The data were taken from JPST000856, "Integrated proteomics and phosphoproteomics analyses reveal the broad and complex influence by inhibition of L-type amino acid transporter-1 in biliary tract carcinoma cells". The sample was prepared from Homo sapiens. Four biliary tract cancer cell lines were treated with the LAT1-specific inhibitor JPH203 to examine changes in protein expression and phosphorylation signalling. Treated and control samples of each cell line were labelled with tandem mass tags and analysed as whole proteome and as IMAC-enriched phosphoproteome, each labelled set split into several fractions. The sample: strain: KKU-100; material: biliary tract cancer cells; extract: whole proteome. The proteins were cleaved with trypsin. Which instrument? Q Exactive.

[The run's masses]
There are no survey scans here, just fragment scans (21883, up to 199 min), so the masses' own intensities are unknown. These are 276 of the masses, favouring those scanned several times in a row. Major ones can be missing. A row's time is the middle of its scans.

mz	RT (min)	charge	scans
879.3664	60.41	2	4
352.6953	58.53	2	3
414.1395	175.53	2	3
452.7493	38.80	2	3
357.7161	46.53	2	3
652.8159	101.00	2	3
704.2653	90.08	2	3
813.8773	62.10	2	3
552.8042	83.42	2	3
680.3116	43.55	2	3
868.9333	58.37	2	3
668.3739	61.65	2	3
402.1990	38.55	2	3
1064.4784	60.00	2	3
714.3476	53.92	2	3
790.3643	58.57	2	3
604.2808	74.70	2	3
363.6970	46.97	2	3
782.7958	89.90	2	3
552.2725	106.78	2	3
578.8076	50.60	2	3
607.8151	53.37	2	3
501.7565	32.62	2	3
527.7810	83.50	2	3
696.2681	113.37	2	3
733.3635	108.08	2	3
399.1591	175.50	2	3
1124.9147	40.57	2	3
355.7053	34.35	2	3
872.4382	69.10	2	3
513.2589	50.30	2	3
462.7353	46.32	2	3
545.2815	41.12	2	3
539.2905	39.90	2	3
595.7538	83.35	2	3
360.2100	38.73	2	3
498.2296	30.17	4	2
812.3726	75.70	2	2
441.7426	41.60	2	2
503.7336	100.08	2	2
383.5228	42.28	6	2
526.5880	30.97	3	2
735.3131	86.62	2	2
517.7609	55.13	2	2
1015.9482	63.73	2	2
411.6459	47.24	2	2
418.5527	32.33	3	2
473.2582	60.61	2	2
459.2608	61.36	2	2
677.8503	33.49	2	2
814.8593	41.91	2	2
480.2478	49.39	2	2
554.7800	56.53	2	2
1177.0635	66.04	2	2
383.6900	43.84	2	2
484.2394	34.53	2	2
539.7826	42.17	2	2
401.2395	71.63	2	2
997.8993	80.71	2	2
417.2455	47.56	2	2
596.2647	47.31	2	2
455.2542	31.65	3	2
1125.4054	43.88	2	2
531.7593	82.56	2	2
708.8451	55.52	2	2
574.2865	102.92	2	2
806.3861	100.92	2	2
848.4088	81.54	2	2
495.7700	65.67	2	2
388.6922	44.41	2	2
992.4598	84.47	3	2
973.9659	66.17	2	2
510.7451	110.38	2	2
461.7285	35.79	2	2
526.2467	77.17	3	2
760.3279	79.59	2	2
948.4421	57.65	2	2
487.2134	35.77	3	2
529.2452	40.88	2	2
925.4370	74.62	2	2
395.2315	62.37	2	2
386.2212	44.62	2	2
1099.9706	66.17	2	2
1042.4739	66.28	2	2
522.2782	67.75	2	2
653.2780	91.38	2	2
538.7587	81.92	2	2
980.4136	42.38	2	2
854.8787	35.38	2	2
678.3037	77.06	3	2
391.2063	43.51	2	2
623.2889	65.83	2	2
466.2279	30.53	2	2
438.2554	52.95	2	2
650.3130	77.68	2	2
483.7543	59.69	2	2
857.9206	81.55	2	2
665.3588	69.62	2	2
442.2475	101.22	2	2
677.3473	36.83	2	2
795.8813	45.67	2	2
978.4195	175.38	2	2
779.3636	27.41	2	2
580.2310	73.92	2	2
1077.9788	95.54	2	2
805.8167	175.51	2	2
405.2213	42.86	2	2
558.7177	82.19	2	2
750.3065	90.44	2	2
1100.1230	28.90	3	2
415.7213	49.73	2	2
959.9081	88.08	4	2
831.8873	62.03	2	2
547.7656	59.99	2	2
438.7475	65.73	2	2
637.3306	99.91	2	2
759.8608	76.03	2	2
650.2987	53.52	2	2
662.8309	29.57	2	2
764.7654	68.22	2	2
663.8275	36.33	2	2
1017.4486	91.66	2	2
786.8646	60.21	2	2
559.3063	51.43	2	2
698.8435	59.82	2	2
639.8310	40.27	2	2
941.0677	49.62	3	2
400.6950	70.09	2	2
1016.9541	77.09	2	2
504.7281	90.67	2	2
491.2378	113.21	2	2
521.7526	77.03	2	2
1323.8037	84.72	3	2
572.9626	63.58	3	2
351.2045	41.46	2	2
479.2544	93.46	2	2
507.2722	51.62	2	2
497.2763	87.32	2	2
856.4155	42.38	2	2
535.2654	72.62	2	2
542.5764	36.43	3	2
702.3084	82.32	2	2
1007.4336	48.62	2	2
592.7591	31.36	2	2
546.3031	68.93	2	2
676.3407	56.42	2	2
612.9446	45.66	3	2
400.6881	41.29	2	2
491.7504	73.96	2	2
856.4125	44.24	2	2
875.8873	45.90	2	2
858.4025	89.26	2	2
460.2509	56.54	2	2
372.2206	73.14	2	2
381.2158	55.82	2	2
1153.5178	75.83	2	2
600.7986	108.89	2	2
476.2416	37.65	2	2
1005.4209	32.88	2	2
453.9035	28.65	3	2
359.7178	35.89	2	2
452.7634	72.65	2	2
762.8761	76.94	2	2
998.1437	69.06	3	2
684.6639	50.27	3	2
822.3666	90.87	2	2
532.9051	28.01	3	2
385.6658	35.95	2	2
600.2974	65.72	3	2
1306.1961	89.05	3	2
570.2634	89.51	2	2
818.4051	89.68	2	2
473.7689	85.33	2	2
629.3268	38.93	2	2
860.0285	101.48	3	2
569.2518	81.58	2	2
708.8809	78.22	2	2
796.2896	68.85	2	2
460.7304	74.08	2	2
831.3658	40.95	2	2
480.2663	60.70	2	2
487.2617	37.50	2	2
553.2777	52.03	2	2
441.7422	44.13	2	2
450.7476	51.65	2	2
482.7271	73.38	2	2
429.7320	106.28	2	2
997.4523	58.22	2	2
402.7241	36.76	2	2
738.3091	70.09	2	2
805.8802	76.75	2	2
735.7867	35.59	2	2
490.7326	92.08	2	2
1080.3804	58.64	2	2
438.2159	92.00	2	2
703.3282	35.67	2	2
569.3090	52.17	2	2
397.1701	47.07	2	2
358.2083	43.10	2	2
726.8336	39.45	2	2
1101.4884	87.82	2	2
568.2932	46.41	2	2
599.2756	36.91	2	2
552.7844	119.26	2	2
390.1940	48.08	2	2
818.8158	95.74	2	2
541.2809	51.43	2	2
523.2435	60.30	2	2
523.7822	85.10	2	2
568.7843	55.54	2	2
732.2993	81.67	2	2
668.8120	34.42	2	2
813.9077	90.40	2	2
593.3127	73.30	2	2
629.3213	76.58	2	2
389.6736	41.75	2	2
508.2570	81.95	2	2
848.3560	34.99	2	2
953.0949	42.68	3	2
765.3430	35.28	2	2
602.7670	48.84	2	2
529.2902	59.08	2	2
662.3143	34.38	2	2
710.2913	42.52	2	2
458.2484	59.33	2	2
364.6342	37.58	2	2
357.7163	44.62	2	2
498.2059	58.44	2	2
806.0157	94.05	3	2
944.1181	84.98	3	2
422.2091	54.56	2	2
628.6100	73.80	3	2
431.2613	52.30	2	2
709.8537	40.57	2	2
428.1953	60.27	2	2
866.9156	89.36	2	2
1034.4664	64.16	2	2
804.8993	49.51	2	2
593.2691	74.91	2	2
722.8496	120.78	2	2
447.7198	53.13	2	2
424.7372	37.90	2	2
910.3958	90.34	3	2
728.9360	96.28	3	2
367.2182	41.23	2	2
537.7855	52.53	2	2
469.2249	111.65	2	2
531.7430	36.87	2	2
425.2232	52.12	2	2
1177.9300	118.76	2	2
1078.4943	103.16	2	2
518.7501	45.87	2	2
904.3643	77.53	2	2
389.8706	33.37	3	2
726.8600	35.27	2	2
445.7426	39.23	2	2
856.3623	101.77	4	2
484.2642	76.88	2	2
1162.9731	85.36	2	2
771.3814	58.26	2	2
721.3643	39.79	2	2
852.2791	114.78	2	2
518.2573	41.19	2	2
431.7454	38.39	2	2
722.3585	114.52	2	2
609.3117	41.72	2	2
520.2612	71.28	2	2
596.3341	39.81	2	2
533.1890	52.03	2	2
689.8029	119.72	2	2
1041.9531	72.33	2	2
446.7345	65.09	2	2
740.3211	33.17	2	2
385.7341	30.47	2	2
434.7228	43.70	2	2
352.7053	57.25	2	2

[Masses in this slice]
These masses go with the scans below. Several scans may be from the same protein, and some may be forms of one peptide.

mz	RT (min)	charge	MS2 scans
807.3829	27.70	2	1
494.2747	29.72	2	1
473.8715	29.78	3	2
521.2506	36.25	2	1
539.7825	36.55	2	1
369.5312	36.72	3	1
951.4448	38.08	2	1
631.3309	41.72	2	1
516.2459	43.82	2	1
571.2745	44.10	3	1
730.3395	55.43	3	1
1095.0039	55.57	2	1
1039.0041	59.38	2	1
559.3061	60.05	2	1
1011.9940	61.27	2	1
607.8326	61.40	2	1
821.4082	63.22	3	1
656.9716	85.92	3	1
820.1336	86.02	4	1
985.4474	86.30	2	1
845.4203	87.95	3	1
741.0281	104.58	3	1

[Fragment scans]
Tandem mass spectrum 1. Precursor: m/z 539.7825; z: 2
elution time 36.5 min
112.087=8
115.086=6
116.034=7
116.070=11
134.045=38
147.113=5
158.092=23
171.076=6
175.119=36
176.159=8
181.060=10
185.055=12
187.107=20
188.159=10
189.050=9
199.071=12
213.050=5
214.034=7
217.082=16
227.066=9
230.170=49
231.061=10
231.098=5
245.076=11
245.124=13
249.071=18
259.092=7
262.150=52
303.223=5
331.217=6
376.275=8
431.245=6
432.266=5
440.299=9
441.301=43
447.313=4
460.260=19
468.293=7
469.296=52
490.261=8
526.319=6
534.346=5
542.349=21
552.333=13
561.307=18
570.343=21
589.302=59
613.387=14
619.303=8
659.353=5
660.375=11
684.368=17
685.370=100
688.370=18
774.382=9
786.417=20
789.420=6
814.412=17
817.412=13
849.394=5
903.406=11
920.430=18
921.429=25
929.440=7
Candidate: [TMT6plex]-TEEVESR (prob. 99%)
Source protein: G patch domain-containing protein 4 (GPATCH4, Q5T3I0)
Interpreted peaks:
mz,ion
589.302,b3
262.150,y2
230.170,whole tag
175.119,y1
158.092,y1-NH3
460.260,b2
688.370,b4
561.307,a3
817.412,b5
245.124,y2-NH3
660.375,a4
112.087,imm R-NH3
619.303,y5
490.261,y4
331.217,b1
789.420,a5
432.266,a2
303.223,a1

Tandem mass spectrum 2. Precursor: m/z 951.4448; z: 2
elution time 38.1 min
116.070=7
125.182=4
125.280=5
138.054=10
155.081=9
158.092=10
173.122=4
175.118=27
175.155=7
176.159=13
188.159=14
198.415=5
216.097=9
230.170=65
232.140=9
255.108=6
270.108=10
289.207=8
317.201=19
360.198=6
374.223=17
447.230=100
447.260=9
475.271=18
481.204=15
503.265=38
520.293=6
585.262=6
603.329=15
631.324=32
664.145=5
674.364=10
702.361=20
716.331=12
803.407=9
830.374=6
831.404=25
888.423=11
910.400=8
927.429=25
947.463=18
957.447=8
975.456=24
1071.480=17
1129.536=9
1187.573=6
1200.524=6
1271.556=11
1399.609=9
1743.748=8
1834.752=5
Candidate: [TMT6plex]-SGEQAEGSPGGPGDSQGR (prob. 99%)
Source protein: Cyclin-dependent kinase inhibitor 1 (CDKN1A, P38936)
Interpreted peaks:
mz,ion
447.230,y4
230.170,whole tag
503.265,b3
631.324,b4
175.118,y1
831.404,b6
927.429,y10
975.456,b8
702.361,b5
317.201,b1
947.463,a8
475.271,a3
1071.480,y12
374.223,b2
481.204,int PGGPGD
603.329,a4
716.331,y7
888.423,b7
1271.556,y14
674.364,a5
158.092,y1-NH3
270.108,int PGD
803.407,a6
232.140,y2
155.081,int PG
216.097,int SQ
1399.609,y15
1129.536,b10
289.207,a1
957.447,b8-H2O
910.400,y10-NH3
1200.524,y13
830.374,y9
360.198,y3

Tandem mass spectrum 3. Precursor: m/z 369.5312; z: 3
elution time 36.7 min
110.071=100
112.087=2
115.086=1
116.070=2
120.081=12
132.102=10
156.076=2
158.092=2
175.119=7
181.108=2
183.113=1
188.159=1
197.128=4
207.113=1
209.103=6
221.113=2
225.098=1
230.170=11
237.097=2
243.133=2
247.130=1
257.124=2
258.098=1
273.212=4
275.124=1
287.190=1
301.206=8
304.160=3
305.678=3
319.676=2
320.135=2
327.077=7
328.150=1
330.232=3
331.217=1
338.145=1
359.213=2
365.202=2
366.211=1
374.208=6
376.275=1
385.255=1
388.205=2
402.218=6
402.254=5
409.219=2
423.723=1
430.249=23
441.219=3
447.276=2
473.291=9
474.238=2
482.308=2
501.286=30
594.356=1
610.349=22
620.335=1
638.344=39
Candidate: [TMT6plex]-AEAHHAEL (prob. 99%)
Source protein: Stromal cell-derived factor 2 (SDF2, Q99470)
Interpreted peaks:
mz,ion
110.071,imm H
638.344,b4
501.286,b3
430.249,b2
610.349,a4
230.170,whole tag
132.102,y1
473.291,a3
301.206,b1
209.103,int AH
402.254,a2
273.212,a1
320.135,int EAH-H2O
388.205,b5^2
243.133,y2-H2O
181.108,int AH-CO
319.676,b4^2
423.723,b6^2
275.124,int HH
620.335,b4-H2O
247.130,int HH-CO
338.145,int EAH

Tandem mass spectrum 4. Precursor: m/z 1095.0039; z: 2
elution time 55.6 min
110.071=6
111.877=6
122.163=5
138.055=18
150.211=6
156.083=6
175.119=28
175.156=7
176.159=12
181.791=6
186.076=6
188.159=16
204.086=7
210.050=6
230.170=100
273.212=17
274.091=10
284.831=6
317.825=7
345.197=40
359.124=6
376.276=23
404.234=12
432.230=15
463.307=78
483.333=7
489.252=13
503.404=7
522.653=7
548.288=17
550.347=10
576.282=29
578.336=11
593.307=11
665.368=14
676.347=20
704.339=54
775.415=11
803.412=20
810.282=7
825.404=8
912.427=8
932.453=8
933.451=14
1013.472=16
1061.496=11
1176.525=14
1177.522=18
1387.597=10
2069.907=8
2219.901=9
Candidate: [TMT6plex]-DSGSQVEEDTSC[Carbamidomethyl]SDSK[TMT6plex] (prob. 99%)
Source protein: 3',5'-cyclic-AMP phosphodiesterase 4D (PDE4D, Q08499)
Interpreted peaks:
mz,ion
230.170,whole tag
463.307,y2
704.339,b5
345.197,b1
576.282,b4
376.276,y1
676.347,a5
803.412,b6
1177.522,b9 iso1
548.288,a4
1013.472,y7
432.230,b2
1176.525,b9
665.368,y4
489.252,b3
404.234,a2
578.336,y3
775.415,a6
1061.496,b8
932.453,b7
825.404,y5
912.427,y6

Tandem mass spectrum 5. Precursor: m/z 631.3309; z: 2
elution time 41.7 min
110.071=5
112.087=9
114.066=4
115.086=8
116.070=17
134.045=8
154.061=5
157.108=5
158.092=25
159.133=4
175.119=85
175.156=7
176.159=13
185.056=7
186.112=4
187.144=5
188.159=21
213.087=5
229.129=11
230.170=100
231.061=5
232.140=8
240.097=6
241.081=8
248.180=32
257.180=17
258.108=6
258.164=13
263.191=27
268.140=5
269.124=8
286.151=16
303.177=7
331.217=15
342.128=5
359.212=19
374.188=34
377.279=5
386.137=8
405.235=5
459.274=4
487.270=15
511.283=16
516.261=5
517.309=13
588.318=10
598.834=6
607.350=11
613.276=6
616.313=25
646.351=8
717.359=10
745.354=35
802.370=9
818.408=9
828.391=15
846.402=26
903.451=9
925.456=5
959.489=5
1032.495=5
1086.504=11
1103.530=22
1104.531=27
Candidate: [TMT6plex]-EQEETIQR (prob. 99%)
Source protein: Syntaxin-5 (STX5, Q13190)
Interpreted peaks:
mz,ion
230.170,whole tag
175.119,y1
745.354,b4
846.402,b5
158.092,y1-NH3
616.313,b3
359.212,b1
286.151,y2-NH3
828.391,b5-H2O
331.217,a1
487.270,b2
517.309,y4
717.359,a4
588.318,a3
112.087,imm R-NH3
818.408,a5
903.451,y7
646.351,y5
303.177,y2
959.489,b6
157.108,y1-H2O
459.274,a2

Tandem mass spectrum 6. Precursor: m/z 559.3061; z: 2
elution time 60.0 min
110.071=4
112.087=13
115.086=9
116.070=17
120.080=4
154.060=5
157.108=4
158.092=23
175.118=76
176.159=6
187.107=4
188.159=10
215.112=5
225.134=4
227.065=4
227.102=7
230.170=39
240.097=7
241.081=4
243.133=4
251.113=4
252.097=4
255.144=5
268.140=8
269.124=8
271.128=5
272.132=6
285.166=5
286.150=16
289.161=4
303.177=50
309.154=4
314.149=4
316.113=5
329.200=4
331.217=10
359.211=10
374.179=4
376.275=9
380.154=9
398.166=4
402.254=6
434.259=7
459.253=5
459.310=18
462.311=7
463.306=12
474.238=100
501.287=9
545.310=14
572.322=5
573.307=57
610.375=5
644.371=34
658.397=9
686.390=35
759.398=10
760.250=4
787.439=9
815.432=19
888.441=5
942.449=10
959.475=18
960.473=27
Candidate: [TMT6plex]-EDVLEQR (prob. 99%)
Source protein: U3 small nucleolar RNA-interacting protein 2 (RRP9, O43818)
Interpreted peaks:
mz,ion
474.238,b2
175.118,y1
573.307,b3
303.177,y2
230.170,whole tag
686.390,b4
644.371,y5
158.092,y1-NH3
815.432,b5
286.150,y2-NH3
112.087,imm R-NH3
331.217,a1
359.211,b1
759.398,y6
787.439,a5
658.397,a4
285.166,y2-H2O
157.108,y1-H2O
243.133,int LE

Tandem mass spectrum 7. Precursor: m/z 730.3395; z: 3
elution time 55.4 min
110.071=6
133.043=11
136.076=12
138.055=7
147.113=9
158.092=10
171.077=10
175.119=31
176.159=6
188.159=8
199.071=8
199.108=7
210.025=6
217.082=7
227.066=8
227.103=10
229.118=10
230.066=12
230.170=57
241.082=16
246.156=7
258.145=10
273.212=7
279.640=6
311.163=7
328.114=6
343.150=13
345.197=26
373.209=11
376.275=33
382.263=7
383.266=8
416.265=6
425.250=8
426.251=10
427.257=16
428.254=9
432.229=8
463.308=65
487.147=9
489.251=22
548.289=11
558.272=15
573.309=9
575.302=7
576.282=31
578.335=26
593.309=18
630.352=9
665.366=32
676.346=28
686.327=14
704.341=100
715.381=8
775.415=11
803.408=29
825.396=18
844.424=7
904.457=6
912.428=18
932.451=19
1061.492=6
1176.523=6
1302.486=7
The same neutral mass as scan 4, at another charge and at about the same time. Shared peaks include scan 4's b8, b9, y1, y2, y3, y4, y5 and y6.
Candidate: [TMT6plex]-DSGSQVEEDTSC[Carbamidomethyl]SDSK[TMT6plex] (prob. 90%)
Source protein: 3',5'-cyclic-AMP phosphodiesterase 4D (PDE4D, Q08499)
Interpreted peaks:
mz,ion
704.341,b5
463.308,y2
230.170,whole tag
376.275,y1
665.366,y4
576.282,b4
803.408,b6
676.346,a5
345.197,b1
578.335,y3
489.251,b3
932.451,b7
912.428,y6
825.396,y5
558.272,b4-H2O
686.327,b5-H2O
133.043,imm C(cam)
775.415,a6
548.289,a4
229.118,int VE
432.229,b2
199.071,int DT-H2O
217.082,int DT
1176.523,b9
904.457,a7
1061.492,b8

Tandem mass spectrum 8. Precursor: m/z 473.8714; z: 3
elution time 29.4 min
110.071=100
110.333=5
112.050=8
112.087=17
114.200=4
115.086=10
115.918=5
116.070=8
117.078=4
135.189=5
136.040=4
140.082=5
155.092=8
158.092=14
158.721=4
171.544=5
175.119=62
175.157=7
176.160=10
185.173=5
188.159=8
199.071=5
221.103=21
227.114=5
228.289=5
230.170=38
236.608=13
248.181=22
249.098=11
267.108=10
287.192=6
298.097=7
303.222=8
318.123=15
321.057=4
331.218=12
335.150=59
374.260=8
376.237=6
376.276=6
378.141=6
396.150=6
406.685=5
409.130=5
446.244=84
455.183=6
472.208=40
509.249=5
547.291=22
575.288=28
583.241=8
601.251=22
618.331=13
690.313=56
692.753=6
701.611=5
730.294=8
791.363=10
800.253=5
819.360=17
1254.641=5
Candidate: [TMT6plex]-TDQ[Deamidated]DEEHC[Carbamidomethyl]R (prob. 99%)
Source protein: Proteasomal ubiquitin receptor ADRM1 (ADRM1, Q16186)
Interpreted peaks:
mz,ion
110.071,imm H
446.244,b2
175.119,y1
335.150,y2
690.313,b4
472.208,y3
230.170,whole tag
575.288,b3
547.291,a3
601.251,y4
112.087,imm R-NH3
819.360,b5
318.123,y2-NH3
158.092,y1-NH3
236.608,y3^2
331.218,b1
249.098,int EH-H2O
267.108,int EH
791.363,a5
583.241,y4-H2O
303.222,a1
730.294,y5
298.097,int HC[Carbamidomethyl]
378.141,int EEH-H2O
396.150,int EEH
455.183,y3-NH3

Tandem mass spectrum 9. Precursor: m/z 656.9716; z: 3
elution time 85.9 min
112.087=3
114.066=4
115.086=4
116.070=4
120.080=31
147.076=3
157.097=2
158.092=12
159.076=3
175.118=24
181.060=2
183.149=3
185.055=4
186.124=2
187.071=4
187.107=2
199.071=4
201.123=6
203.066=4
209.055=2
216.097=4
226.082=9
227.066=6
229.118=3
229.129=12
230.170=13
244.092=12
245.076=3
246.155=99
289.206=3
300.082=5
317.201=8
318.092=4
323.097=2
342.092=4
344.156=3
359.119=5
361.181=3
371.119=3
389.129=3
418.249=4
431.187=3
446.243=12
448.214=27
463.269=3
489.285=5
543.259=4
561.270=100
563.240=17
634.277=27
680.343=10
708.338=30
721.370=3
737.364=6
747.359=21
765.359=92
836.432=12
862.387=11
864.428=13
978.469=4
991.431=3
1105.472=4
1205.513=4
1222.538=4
Candidate: [TMT6plex]-SEDFGVNEDLADSDAR (prob. 99%)
Source protein: Annexin A1 (ANXA1, P04083)
Interpreted peaks:
mz,ion
561.270,b3
246.155,y2
765.359,b5
120.080,imm F
708.338,b4
634.277,y6
448.214,y4
175.118,y1
747.359,y7
563.240,y5
230.170,whole tag
864.428,b6
836.432,a6
446.243,b2
158.092,y1-NH3
229.129,y2-NH3
244.092,int NE
862.387,y8
680.343,a4
226.082,int NE-H2O
317.201,b1
737.364,a5
201.123,int DL-CO
227.066,int ED-H2O
300.082,int DSD-H2O
359.119,int NED
187.071,int AD
203.066,int DS
418.249,a2
543.259,b3-H2O
216.097,y4-NH3^2
318.092,int DSD
1105.472,y10
185.055,int DS-H2O
978.469,b7
1222.538,b9
1205.513,b9-NH3
229.118,int DL
991.431,y9
245.076,int ED
389.129,int ADSD
289.206,a1
361.181,y3
112.087,imm R-NH3
159.076,int AD-CO
431.187,y4-NH3
344.156,y3-NH3
157.097,int GV

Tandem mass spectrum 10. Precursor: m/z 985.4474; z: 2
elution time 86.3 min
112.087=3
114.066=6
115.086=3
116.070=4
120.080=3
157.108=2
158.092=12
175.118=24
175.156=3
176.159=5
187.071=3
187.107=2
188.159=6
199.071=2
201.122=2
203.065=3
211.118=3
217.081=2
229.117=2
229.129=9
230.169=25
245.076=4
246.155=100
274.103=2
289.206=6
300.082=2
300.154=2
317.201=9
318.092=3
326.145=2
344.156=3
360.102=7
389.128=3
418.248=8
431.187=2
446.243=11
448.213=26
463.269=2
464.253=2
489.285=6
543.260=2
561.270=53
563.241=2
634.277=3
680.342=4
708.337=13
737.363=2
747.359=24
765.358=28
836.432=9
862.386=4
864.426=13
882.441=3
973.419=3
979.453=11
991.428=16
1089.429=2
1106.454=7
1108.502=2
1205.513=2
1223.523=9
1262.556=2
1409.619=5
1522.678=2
Compared with scan 9, this peptide measures about 0.99 Da heavier. Recurring here: scan 9's y1, y2, y4, y5, y6, y7, y8 and y9. Shifted by that mass: scan 9's b7 to 979.453, b9 to 1223.523, y10 to 1106.454.
Candidate: [TMT6plex]-SEDFGVN[Deamidated]EDLADSDAR (prob. 99%)
Source protein: Annexin A1 (ANXA1, P04083)
Interpreted peaks:
mz,ion
246.155,y2
561.270,b3
765.358,b5
448.213,y4
230.169,whole tag
175.118,y1
747.359,y7
991.428,y9
864.426,b6
708.337,b4
158.092,y1-NH3
979.453,b7
446.243,b2
229.129,y2-NH3
317.201,b1
1223.523,b9
836.432,a6
418.248,a2
360.102,int N[Deamidated]ED
1106.454,y10
289.206,a1
1409.619,y13
680.342,a4
245.076,int ED
862.386,y8
112.087,imm R-NH3
344.156,y3-NH3
634.277,y6
389.128,int ADSD
973.419,y9-H2O
120.080,imm F
318.092,int DSD
203.065,int DS
187.071,int AD
274.103,int ADS
229.117,int DL
737.363,a5
431.187,y4-NH3
563.241,y5
1089.429,y10-NH3
201.122,int DL-CO
217.081,int ED-CO
1205.513,y11
157.108,y1-H2O
1522.678,b12
543.260,b3-H2O
1262.556,y12
1108.502,b8
300.082,int DSD-H2O
300.154,int DLA

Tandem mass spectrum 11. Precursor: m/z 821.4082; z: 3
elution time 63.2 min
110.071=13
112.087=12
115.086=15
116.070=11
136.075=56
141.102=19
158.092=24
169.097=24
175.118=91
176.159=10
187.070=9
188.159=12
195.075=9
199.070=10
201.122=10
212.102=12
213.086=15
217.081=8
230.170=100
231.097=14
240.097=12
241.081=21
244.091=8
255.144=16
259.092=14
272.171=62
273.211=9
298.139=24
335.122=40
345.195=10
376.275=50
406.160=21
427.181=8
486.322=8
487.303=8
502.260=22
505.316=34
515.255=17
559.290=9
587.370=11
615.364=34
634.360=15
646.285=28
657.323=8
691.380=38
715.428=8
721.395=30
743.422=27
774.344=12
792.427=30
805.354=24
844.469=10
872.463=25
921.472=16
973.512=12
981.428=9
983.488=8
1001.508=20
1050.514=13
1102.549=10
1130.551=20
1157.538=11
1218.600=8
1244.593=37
Candidate: [Acetyl]-SQK[TMT6plex]QEEENPAEETGEEK[TMT6plex] (prob. 90%)
Source protein: Alpha-endosulfine (ENSA, O43768)
Interpreted peaks:
mz,ion
230.170,whole tag
376.275,y1
691.380,y4
1244.593,b8
615.364,b3
505.316,y2
792.427,y5
743.422,b4
872.463,b5
298.139,int PAE
241.081,b2-NH3
1001.508,b6
1130.551,b7
921.472,y6
634.360,y3
1050.514,y7
240.097,b2-H2O
973.512,a6
587.370,a3
844.469,a5
1102.549,a7
1218.600,y9
487.303,y2-H2O
427.181,int PAEE
715.428,a4
983.488,b6-H2O
Likely also present: [TMT6plex]-AEEMDTEDRPEASGVDTEPR (3+), giving y1 175.118, y2 272.171, y4 502.260, b3 559.290, b5 805.354, y11 1157.538

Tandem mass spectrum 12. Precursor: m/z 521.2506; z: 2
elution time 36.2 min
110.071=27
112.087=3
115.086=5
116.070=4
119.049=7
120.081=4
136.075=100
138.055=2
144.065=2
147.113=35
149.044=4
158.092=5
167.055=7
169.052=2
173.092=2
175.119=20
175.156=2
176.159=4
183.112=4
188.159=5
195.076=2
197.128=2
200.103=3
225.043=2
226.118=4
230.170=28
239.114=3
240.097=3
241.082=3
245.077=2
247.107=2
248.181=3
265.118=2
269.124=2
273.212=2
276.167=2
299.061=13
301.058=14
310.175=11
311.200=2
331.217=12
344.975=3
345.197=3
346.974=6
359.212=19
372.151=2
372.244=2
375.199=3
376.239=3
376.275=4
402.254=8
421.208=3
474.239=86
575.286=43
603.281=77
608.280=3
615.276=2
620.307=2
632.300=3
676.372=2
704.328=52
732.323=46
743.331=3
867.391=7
Candidate: unassigned

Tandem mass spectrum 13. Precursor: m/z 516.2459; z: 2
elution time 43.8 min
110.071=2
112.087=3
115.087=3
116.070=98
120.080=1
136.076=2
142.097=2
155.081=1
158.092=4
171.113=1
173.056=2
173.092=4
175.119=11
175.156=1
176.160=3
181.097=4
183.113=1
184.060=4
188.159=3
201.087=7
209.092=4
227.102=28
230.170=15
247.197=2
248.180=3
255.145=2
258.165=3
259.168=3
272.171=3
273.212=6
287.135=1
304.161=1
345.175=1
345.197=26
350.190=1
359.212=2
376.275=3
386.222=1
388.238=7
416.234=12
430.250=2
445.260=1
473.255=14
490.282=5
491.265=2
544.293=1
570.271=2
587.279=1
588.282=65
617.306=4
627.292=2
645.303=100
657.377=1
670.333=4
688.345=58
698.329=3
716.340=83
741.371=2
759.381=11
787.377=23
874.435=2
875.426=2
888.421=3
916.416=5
Candidate: [TMT6plex]-DAGDGAAEP (prob. 99%)
Source protein: Uncharacterized protein C1orf122 (C1orf122, Q6ZSJ8)
Interpreted peaks:
mz,ion
645.303,b5
116.070,y1
716.340,b6
588.282,b4
688.345,a6
227.102,y2-H2O
345.197,b1
787.377,b7
230.170,whole tag
473.255,b3
416.234,b2
759.381,a7
201.087,int AE
388.238,a2
916.416,b8
617.306,a5
173.092,int AE-CO
698.329,b6-H2O
888.421,a8
570.271,b4-H2O
627.292,b5-H2O
173.056,int GD
445.260,a3

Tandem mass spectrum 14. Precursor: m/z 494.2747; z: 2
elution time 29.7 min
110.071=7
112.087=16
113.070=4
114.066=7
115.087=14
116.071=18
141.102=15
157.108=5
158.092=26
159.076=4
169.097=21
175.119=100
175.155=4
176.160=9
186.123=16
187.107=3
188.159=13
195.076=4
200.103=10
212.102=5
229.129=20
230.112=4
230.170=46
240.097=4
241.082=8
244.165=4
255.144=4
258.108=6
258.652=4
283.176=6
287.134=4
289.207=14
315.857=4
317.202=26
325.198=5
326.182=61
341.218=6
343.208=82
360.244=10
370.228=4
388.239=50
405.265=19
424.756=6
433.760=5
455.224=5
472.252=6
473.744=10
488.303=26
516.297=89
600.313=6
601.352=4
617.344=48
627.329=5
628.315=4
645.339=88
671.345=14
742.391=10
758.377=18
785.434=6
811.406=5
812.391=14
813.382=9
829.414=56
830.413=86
Candidate: [TMT6plex]-SAQEPAR (prob. 99%)
Source protein: DnaJ homolog subfamily B member 1 (DNAJB1, P25685)
Interpreted peaks:
mz,ion
175.119,y1
516.297,b3
645.339,b4
343.208,y3
326.182,y3-NH3
388.239,b2
617.344,a4
230.170,whole tag
488.303,a3
317.202,b1
158.092,y1-NH3
169.097,int PA
229.129,y2-NH3
112.087,imm R-NH3
141.102,int PA-CO
289.207,a1
671.345,y6
200.103,int AQ
360.244,a2
742.391,b5
600.313,y5
472.252,y4
258.108,int QE
627.329,b4-H2O
455.224,y4-NH3
325.198,y3-H2O
157.108,y1-H2O
628.315,b4-NH3
370.228,b2-H2O
240.097,int QE-H2O
230.112,int QE-CO

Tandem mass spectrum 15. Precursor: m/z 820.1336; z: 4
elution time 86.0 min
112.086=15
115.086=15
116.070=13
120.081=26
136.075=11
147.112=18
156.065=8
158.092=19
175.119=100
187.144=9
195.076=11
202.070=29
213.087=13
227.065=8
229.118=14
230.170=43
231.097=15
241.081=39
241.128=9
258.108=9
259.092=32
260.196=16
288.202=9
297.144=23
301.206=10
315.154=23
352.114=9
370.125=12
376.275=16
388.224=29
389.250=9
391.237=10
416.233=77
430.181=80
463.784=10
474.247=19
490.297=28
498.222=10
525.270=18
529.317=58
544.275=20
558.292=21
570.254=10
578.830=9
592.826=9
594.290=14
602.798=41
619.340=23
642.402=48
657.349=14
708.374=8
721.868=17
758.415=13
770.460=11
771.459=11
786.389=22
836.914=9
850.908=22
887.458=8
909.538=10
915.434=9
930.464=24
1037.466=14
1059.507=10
Candidate: [TMT6plex]-ADLLQREEEEEEEEDQEGDRETTIR (prob. 99%)
Source protein: Periodic tryptophan protein 2 homolog (PWP2, Q15269)
Interpreted peaks:
mz,ion
175.119,y1
416.233,b2
529.317,b3
642.402,b4
230.170,whole tag
602.798,y10^2
241.081,int EE-H2O
259.092,int EE
388.224,y6^2
490.297,y4
930.464,y8-NH3
619.340,y5
850.908,b12^2
786.389,b11^2
158.092,y1-NH3
474.247,y8^2
721.868,b10^2
231.097,int ET
112.086,imm R-NH3
1037.466,b15^2
594.290,y10-NH3^2
657.349,b9^2
229.118,int DL
213.087,int ET-H2O
758.415,y6-NH3
770.460,b5
909.538,b6-NH3
463.784,b6^2
301.206,b1
1059.507,y9-NH3
592.826,b8^2
915.434,b13^2
288.202,y2
389.250,y3
258.108,int QE

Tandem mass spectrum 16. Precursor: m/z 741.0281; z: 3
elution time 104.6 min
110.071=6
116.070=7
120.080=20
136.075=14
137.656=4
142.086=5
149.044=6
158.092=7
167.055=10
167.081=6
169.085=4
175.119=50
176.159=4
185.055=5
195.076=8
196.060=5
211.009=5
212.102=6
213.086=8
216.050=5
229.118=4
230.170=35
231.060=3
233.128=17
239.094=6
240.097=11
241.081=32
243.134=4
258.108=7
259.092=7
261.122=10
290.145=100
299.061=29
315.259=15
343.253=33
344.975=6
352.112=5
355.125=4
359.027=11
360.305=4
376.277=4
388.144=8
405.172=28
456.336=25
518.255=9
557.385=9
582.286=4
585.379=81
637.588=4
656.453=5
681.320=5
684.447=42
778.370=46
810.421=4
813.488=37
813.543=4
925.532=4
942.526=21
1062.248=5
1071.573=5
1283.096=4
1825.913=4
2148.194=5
Candidate: [TMT6plex]-IIEVEEEQEDPYLN[Deamidated]DR (prob. 99%)
Source protein: Fibulin-1 (FBLN1, P23142)
Interpreted peaks:
mz,ion
290.145,y2
585.379,b3
175.119,y1
778.370,y6
684.447,b4
813.488,b5
230.170,whole tag
343.253,b1
241.081,int EE-H2O
405.172,y3
456.336,b2
942.526,b6
233.128,int PY-CO
315.259,a1
136.075,imm Y
240.097,int EQ-H2O
261.122,int PY
557.385,a3
518.255,y4
213.086,int DP
388.144,y3-NH3
259.092,int EE
158.092,y1-NH3
258.108,int EQ
656.453,a4
681.320,y5
1071.573,b7
229.118,int EV
243.134,int IE
231.060,int N[Deamidated]D

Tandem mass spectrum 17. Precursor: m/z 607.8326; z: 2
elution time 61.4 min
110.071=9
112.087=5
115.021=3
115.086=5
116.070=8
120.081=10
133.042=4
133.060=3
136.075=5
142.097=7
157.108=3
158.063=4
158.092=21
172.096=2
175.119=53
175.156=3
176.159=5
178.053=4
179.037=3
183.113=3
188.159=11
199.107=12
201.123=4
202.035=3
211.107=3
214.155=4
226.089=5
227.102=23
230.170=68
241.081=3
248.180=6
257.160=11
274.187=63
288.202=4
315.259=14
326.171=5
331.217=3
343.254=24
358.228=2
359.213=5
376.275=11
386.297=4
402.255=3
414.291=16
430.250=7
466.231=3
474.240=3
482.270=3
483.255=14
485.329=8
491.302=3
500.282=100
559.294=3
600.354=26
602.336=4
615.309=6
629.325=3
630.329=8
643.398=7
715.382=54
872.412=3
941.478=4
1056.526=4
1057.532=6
Candidate: [TMT6plex]-LAADDPEVR (prob. 99%)
Source protein: Ephrin-A1 (EFNA1, P20827)
Interpreted peaks:
mz,ion
500.282,y4
230.170,whole tag
274.187,y2
715.382,b5
175.119,y1
600.354,b4
343.254,b1
227.102,int PE
158.092,y1-NH3
414.291,b2
315.259,a1
483.255,y4-NH3
199.107,int PE-CO
257.160,y2-NH3
485.329,b3
615.309,y5
112.087,imm R-NH3
326.171,int PEV
941.478,b7
386.297,a2
157.108,y1-H2O
482.270,y4-H2O
872.412,y8

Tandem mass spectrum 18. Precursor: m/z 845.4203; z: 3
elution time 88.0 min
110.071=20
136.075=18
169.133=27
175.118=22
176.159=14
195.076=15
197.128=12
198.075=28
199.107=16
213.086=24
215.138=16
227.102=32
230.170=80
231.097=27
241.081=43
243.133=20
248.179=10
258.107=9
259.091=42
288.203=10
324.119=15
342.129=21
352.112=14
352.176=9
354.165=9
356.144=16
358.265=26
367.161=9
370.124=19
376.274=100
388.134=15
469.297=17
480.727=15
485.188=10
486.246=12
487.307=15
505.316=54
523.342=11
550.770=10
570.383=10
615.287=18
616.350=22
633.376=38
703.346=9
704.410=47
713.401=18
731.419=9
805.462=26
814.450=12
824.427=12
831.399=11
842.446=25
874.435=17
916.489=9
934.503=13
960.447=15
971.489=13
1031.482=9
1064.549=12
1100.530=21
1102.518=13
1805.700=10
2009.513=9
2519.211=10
Candidate: K[TMT6plex]PEEEEEEELEETAQEK[TMT6plex] (prob. 75%); [TMT6plex]-KPEEEEEEELEETAQEK[TMT6plex] (prob. 20%)
The site of the modification is ambiguous.
Source protein: U3 small nucleolar RNA-interacting protein 2 (RRP9, O43818)
Interpreted peaks under the best match:
mz,ion
376.274,y1
230.170,whole tag
505.316,y2
704.410,y4
633.376,y3
805.462,y5
358.265,y1-H2O
842.446,b5
616.350,y3-NH3
1100.530,b7
370.124,int EEE-H2O
713.401,b4
615.287,b8^2
356.144,int PEE
487.307,y2-H2O
388.134,int EEE
934.503,y6
971.489,b6
814.450,a5
824.427,b5-H2O
486.246,b6^2
550.770,b7^2
485.188,int PEEE
916.489,y6-H2O

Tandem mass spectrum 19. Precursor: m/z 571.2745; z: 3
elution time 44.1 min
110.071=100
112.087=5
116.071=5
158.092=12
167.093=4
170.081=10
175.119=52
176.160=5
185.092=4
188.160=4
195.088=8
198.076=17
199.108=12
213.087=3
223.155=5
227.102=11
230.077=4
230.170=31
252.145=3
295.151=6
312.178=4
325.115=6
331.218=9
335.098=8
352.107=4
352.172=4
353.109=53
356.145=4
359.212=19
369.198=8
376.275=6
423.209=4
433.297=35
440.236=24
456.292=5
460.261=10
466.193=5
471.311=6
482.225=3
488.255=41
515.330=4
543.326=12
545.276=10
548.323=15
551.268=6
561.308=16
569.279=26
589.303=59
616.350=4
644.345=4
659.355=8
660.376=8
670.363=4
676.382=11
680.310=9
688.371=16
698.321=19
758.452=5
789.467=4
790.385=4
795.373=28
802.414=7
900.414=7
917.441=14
Candidate: [TMT6plex]-EETVNDPEEAGHR (prob. 99%)
Source protein: Nucleolar protein 56 (NOP56, O00567)
Interpreted peaks:
mz,ion
110.071,imm H
589.303,b3
175.119,y1
488.255,b2
230.170,whole tag
795.373,y7
569.279,y5
440.236,y4
359.212,b1
698.321,y6
688.371,b4
561.308,a3
917.441,b6
158.092,y1-NH3
199.108,int PE-CO
227.102,int PE
460.261,a2
331.218,a1
680.310,y6-H2O
369.198,y3
660.376,a4
195.088,int GH
802.414,b5
900.414,b6-NH3
551.268,y5-H2O
295.151,y2-NH3
112.087,imm R-NH3
167.093,int GH-CO
230.077,int ND
352.172,y3-NH3
356.145,int PEE
312.178,y2
670.363,b4-H2O
423.209,y4-NH3
185.092,int DP-CO
213.087,int DP

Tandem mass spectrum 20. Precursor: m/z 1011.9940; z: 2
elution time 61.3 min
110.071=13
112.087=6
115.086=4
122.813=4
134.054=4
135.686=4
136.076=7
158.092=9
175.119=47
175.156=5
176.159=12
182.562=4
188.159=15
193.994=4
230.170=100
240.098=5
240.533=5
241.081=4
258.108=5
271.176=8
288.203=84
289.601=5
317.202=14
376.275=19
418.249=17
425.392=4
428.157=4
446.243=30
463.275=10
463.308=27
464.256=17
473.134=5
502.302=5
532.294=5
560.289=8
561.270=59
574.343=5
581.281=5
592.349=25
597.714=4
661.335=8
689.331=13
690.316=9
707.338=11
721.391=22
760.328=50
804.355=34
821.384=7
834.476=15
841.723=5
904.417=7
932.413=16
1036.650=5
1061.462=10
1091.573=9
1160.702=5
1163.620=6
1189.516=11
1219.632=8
Candidate: [TMT6plex]-SEN[Deamidated]ENQEQIEESK[TMT6plex] (prob. 60%); [TMT6plex]-SENEN[Deamidated]QEQIEESK[TMT6plex] (prob. 40%)
The site of the modification is ambiguous.
Source protein: Protein disulfide-isomerase TMX3 (TMX3, Q96JJ7)
Interpreted peaks under the best match:
mz,ion
230.170,whole tag
561.270,b3
804.355,b5
446.243,b2
463.308,y2
592.349,y3
721.391,y4
376.275,y1
418.249,a2
932.413,b6
834.476,y5
317.202,b1
1189.516,b8
1061.462,b7
1091.573,y7
690.316,b4
1219.632,y8
904.417,a6
574.343,y3-H2O

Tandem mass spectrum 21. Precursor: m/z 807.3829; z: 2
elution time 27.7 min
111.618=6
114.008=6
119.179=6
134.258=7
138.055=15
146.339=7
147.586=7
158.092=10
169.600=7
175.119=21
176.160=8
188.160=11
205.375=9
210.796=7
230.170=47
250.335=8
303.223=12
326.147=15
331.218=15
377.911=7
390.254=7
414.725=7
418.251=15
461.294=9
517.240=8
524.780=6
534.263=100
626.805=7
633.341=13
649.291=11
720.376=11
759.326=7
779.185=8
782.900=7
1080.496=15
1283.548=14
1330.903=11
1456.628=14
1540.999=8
Candidate: [TMT6plex]-TSAGSSSGTN[Deamidated]SSGQR (prob. 99%)
Source protein: AF4/FMR2 family member 4 (AFF4, Q9UHB7)
Interpreted peaks:
mz,ion
534.263,y5
230.170,whole tag
175.119,y1
331.218,b1
418.251,b2
1080.496,b10
1283.548,y14
633.341,b5
303.223,a1
720.376,b6
649.291,y6
158.092,y1-NH3
461.294,a3
517.240,y5-NH3
390.254,a2

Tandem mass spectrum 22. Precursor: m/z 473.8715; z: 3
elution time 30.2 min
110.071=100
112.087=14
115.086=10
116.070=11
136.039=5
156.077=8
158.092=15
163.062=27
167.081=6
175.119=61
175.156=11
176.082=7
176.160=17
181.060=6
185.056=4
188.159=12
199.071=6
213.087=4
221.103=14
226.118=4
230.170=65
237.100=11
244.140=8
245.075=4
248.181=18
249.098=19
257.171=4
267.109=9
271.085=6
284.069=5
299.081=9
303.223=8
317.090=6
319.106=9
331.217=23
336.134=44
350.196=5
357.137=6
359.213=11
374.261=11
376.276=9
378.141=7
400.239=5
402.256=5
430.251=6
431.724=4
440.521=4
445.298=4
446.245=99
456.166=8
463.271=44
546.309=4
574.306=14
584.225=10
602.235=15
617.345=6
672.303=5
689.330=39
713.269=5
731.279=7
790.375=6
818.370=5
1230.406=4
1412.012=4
Candidate: [TMT6plex]-TDQDEEHC[Carbamidomethyl]R[Deamidated] (prob. 90%)
Source protein: Proteasomal ubiquitin receptor ADRM1 (ADRM1, Q16186)
Interpreted peaks:
mz,ion
110.071,imm H
446.245,b2
230.170,whole tag
336.134,y2
689.330,b4
331.217,b1
249.098,int EH-H2O
602.235,y4
158.092,y1-H2O
574.306,b3
237.100,y3^2
584.225,y4-H2O
267.109,int EH
319.106,y2-NH3
456.166,y3-NH3
303.223,a1
731.279,y5
790.375,a5
357.137,y5-H2O^2
818.370,b5
713.269,y5-H2O
672.303,b4-NH3
245.075,int DE
546.309,a3

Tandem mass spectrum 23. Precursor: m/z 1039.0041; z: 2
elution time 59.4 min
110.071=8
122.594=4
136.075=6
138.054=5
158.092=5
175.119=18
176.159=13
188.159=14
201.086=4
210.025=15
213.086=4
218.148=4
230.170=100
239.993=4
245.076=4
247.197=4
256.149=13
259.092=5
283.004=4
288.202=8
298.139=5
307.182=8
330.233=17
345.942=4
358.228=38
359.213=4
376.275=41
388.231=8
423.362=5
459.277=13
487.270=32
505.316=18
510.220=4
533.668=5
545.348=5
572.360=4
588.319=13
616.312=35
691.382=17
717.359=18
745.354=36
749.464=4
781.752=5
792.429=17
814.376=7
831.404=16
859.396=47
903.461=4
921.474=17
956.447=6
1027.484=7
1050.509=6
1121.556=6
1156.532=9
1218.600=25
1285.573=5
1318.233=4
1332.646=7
Compared with scan 11, this peptide measures about 385.21 Da lighter. Shared peaks include scan 11's y1, y2, y4, y5, y6, y7 and y9. Shifted by that mass: that scan's b6 to 616.312 (b3 here), b7 to 745.354 (b4 here), b8 to 859.396 (b5 here).
Candidate: [TMT6plex]-QEEENPAEETGEEK[TMT6plex] (prob. 99%)
Source protein: Alpha-endosulfine (ENSA, O43768)
Interpreted peaks:
mz,ion
230.170,whole tag
859.396,b5
376.275,y1
358.228,b1
745.354,b4
616.312,b3
487.270,b2
1218.600,y9
505.316,y2
717.359,a4
792.429,y5
330.233,a1
921.474,y6
691.382,y4
831.404,a5
459.277,a2
588.319,a3
1156.532,b8
1332.646,y10
1027.484,b7
956.447,b6
1121.556,y8
1050.509,y7
259.092,int EE
298.139,int PAE
1285.573,b9
903.461,y6-H2O
201.086,int AE

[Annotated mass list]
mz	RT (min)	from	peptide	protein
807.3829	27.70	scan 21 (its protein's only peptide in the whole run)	[TMT6plex]-TSAGSSSGTN[Deamidated]SSGQR	AFF4 (rests on one peptide)
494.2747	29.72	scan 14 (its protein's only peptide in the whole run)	[TMT6plex]-SAQEPAR	DNAJB1 (rests on one peptide)
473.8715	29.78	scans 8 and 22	[TMT6plex]-TDQ[Deamidated]DEEHC[Carbamidomethyl]R	ADRM1
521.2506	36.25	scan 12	no label	-
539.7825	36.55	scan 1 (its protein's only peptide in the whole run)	[TMT6plex]-TEEVESR	GPATCH4 (rests on one peptide)
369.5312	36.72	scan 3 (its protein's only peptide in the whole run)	[TMT6plex]-AEAHHAEL	SDF2 (rests on one peptide)
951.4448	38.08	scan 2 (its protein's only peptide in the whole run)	[TMT6plex]-SGEQAEGSPGGPGDSQGR	CDKN1A (rests on one peptide)
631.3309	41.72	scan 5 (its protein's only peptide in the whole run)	[TMT6plex]-EQEETIQR	STX5 (rests on one peptide)
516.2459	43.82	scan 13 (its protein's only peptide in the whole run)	[TMT6plex]-DAGDGAAEP	C1orf122 (rests on one peptide)
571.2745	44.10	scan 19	[TMT6plex]-EETVNDPEEAGHR	NOP56
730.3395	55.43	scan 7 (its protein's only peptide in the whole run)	[TMT6plex]-DSGSQVEEDTSC[Carbamidomethyl]SDSK[TMT6plex]	PDE4D (rests on one peptide)
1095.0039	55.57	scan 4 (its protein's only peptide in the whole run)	[TMT6plex]-DSGSQVEEDTSC[Carbamidomethyl]SDSK[TMT6plex]	PDE4D (rests on one peptide)
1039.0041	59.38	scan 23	[TMT6plex]-QEEENPAEETGEEK[TMT6plex]	ENSA
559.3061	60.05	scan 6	[TMT6plex]-EDVLEQR	RRP9
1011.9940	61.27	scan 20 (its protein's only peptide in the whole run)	[TMT6plex]-SEN[Deamidated]ENQEQIEESK[TMT6plex] (site uncertain)	TMX3 (rests on one peptide)
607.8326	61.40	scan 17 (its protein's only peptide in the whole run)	[TMT6plex]-LAADDPEVR	EFNA1 (rests on one peptide)
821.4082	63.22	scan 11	[Acetyl]-SQK[TMT6plex]QEEENPAEETGEEK[TMT6plex]	ENSA
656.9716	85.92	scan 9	[TMT6plex]-SEDFGVNEDLADSDAR	ANXA1
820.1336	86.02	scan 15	[TMT6plex]-ADLLQREEEEEEEEDQEGDRETTIR	PWP2
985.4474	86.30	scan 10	[TMT6plex]-SEDFGVN[Deamidated]EDLADSDAR	ANXA1
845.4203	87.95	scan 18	K[TMT6plex]PEEEEEEELEETAQEK[TMT6plex] (site uncertain)	RRP9
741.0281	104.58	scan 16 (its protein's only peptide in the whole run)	[TMT6plex]-IIEVEEEQEDPYLN[Deamidated]DR	FBLN1 (rests on one peptide)

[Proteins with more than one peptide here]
- Scans 6 and 18: 2 peptides of U3 small nucleolar RNA-interacting protein 2 (RRP9, O43818). These scans cover residues 62-78 and 114-120 of its 475 residues.
- Scans 11 and 23: 2 peptides of Alpha-endosulfine (ENSA, O43768). These scans cover residues 2-18 of its 121 residues.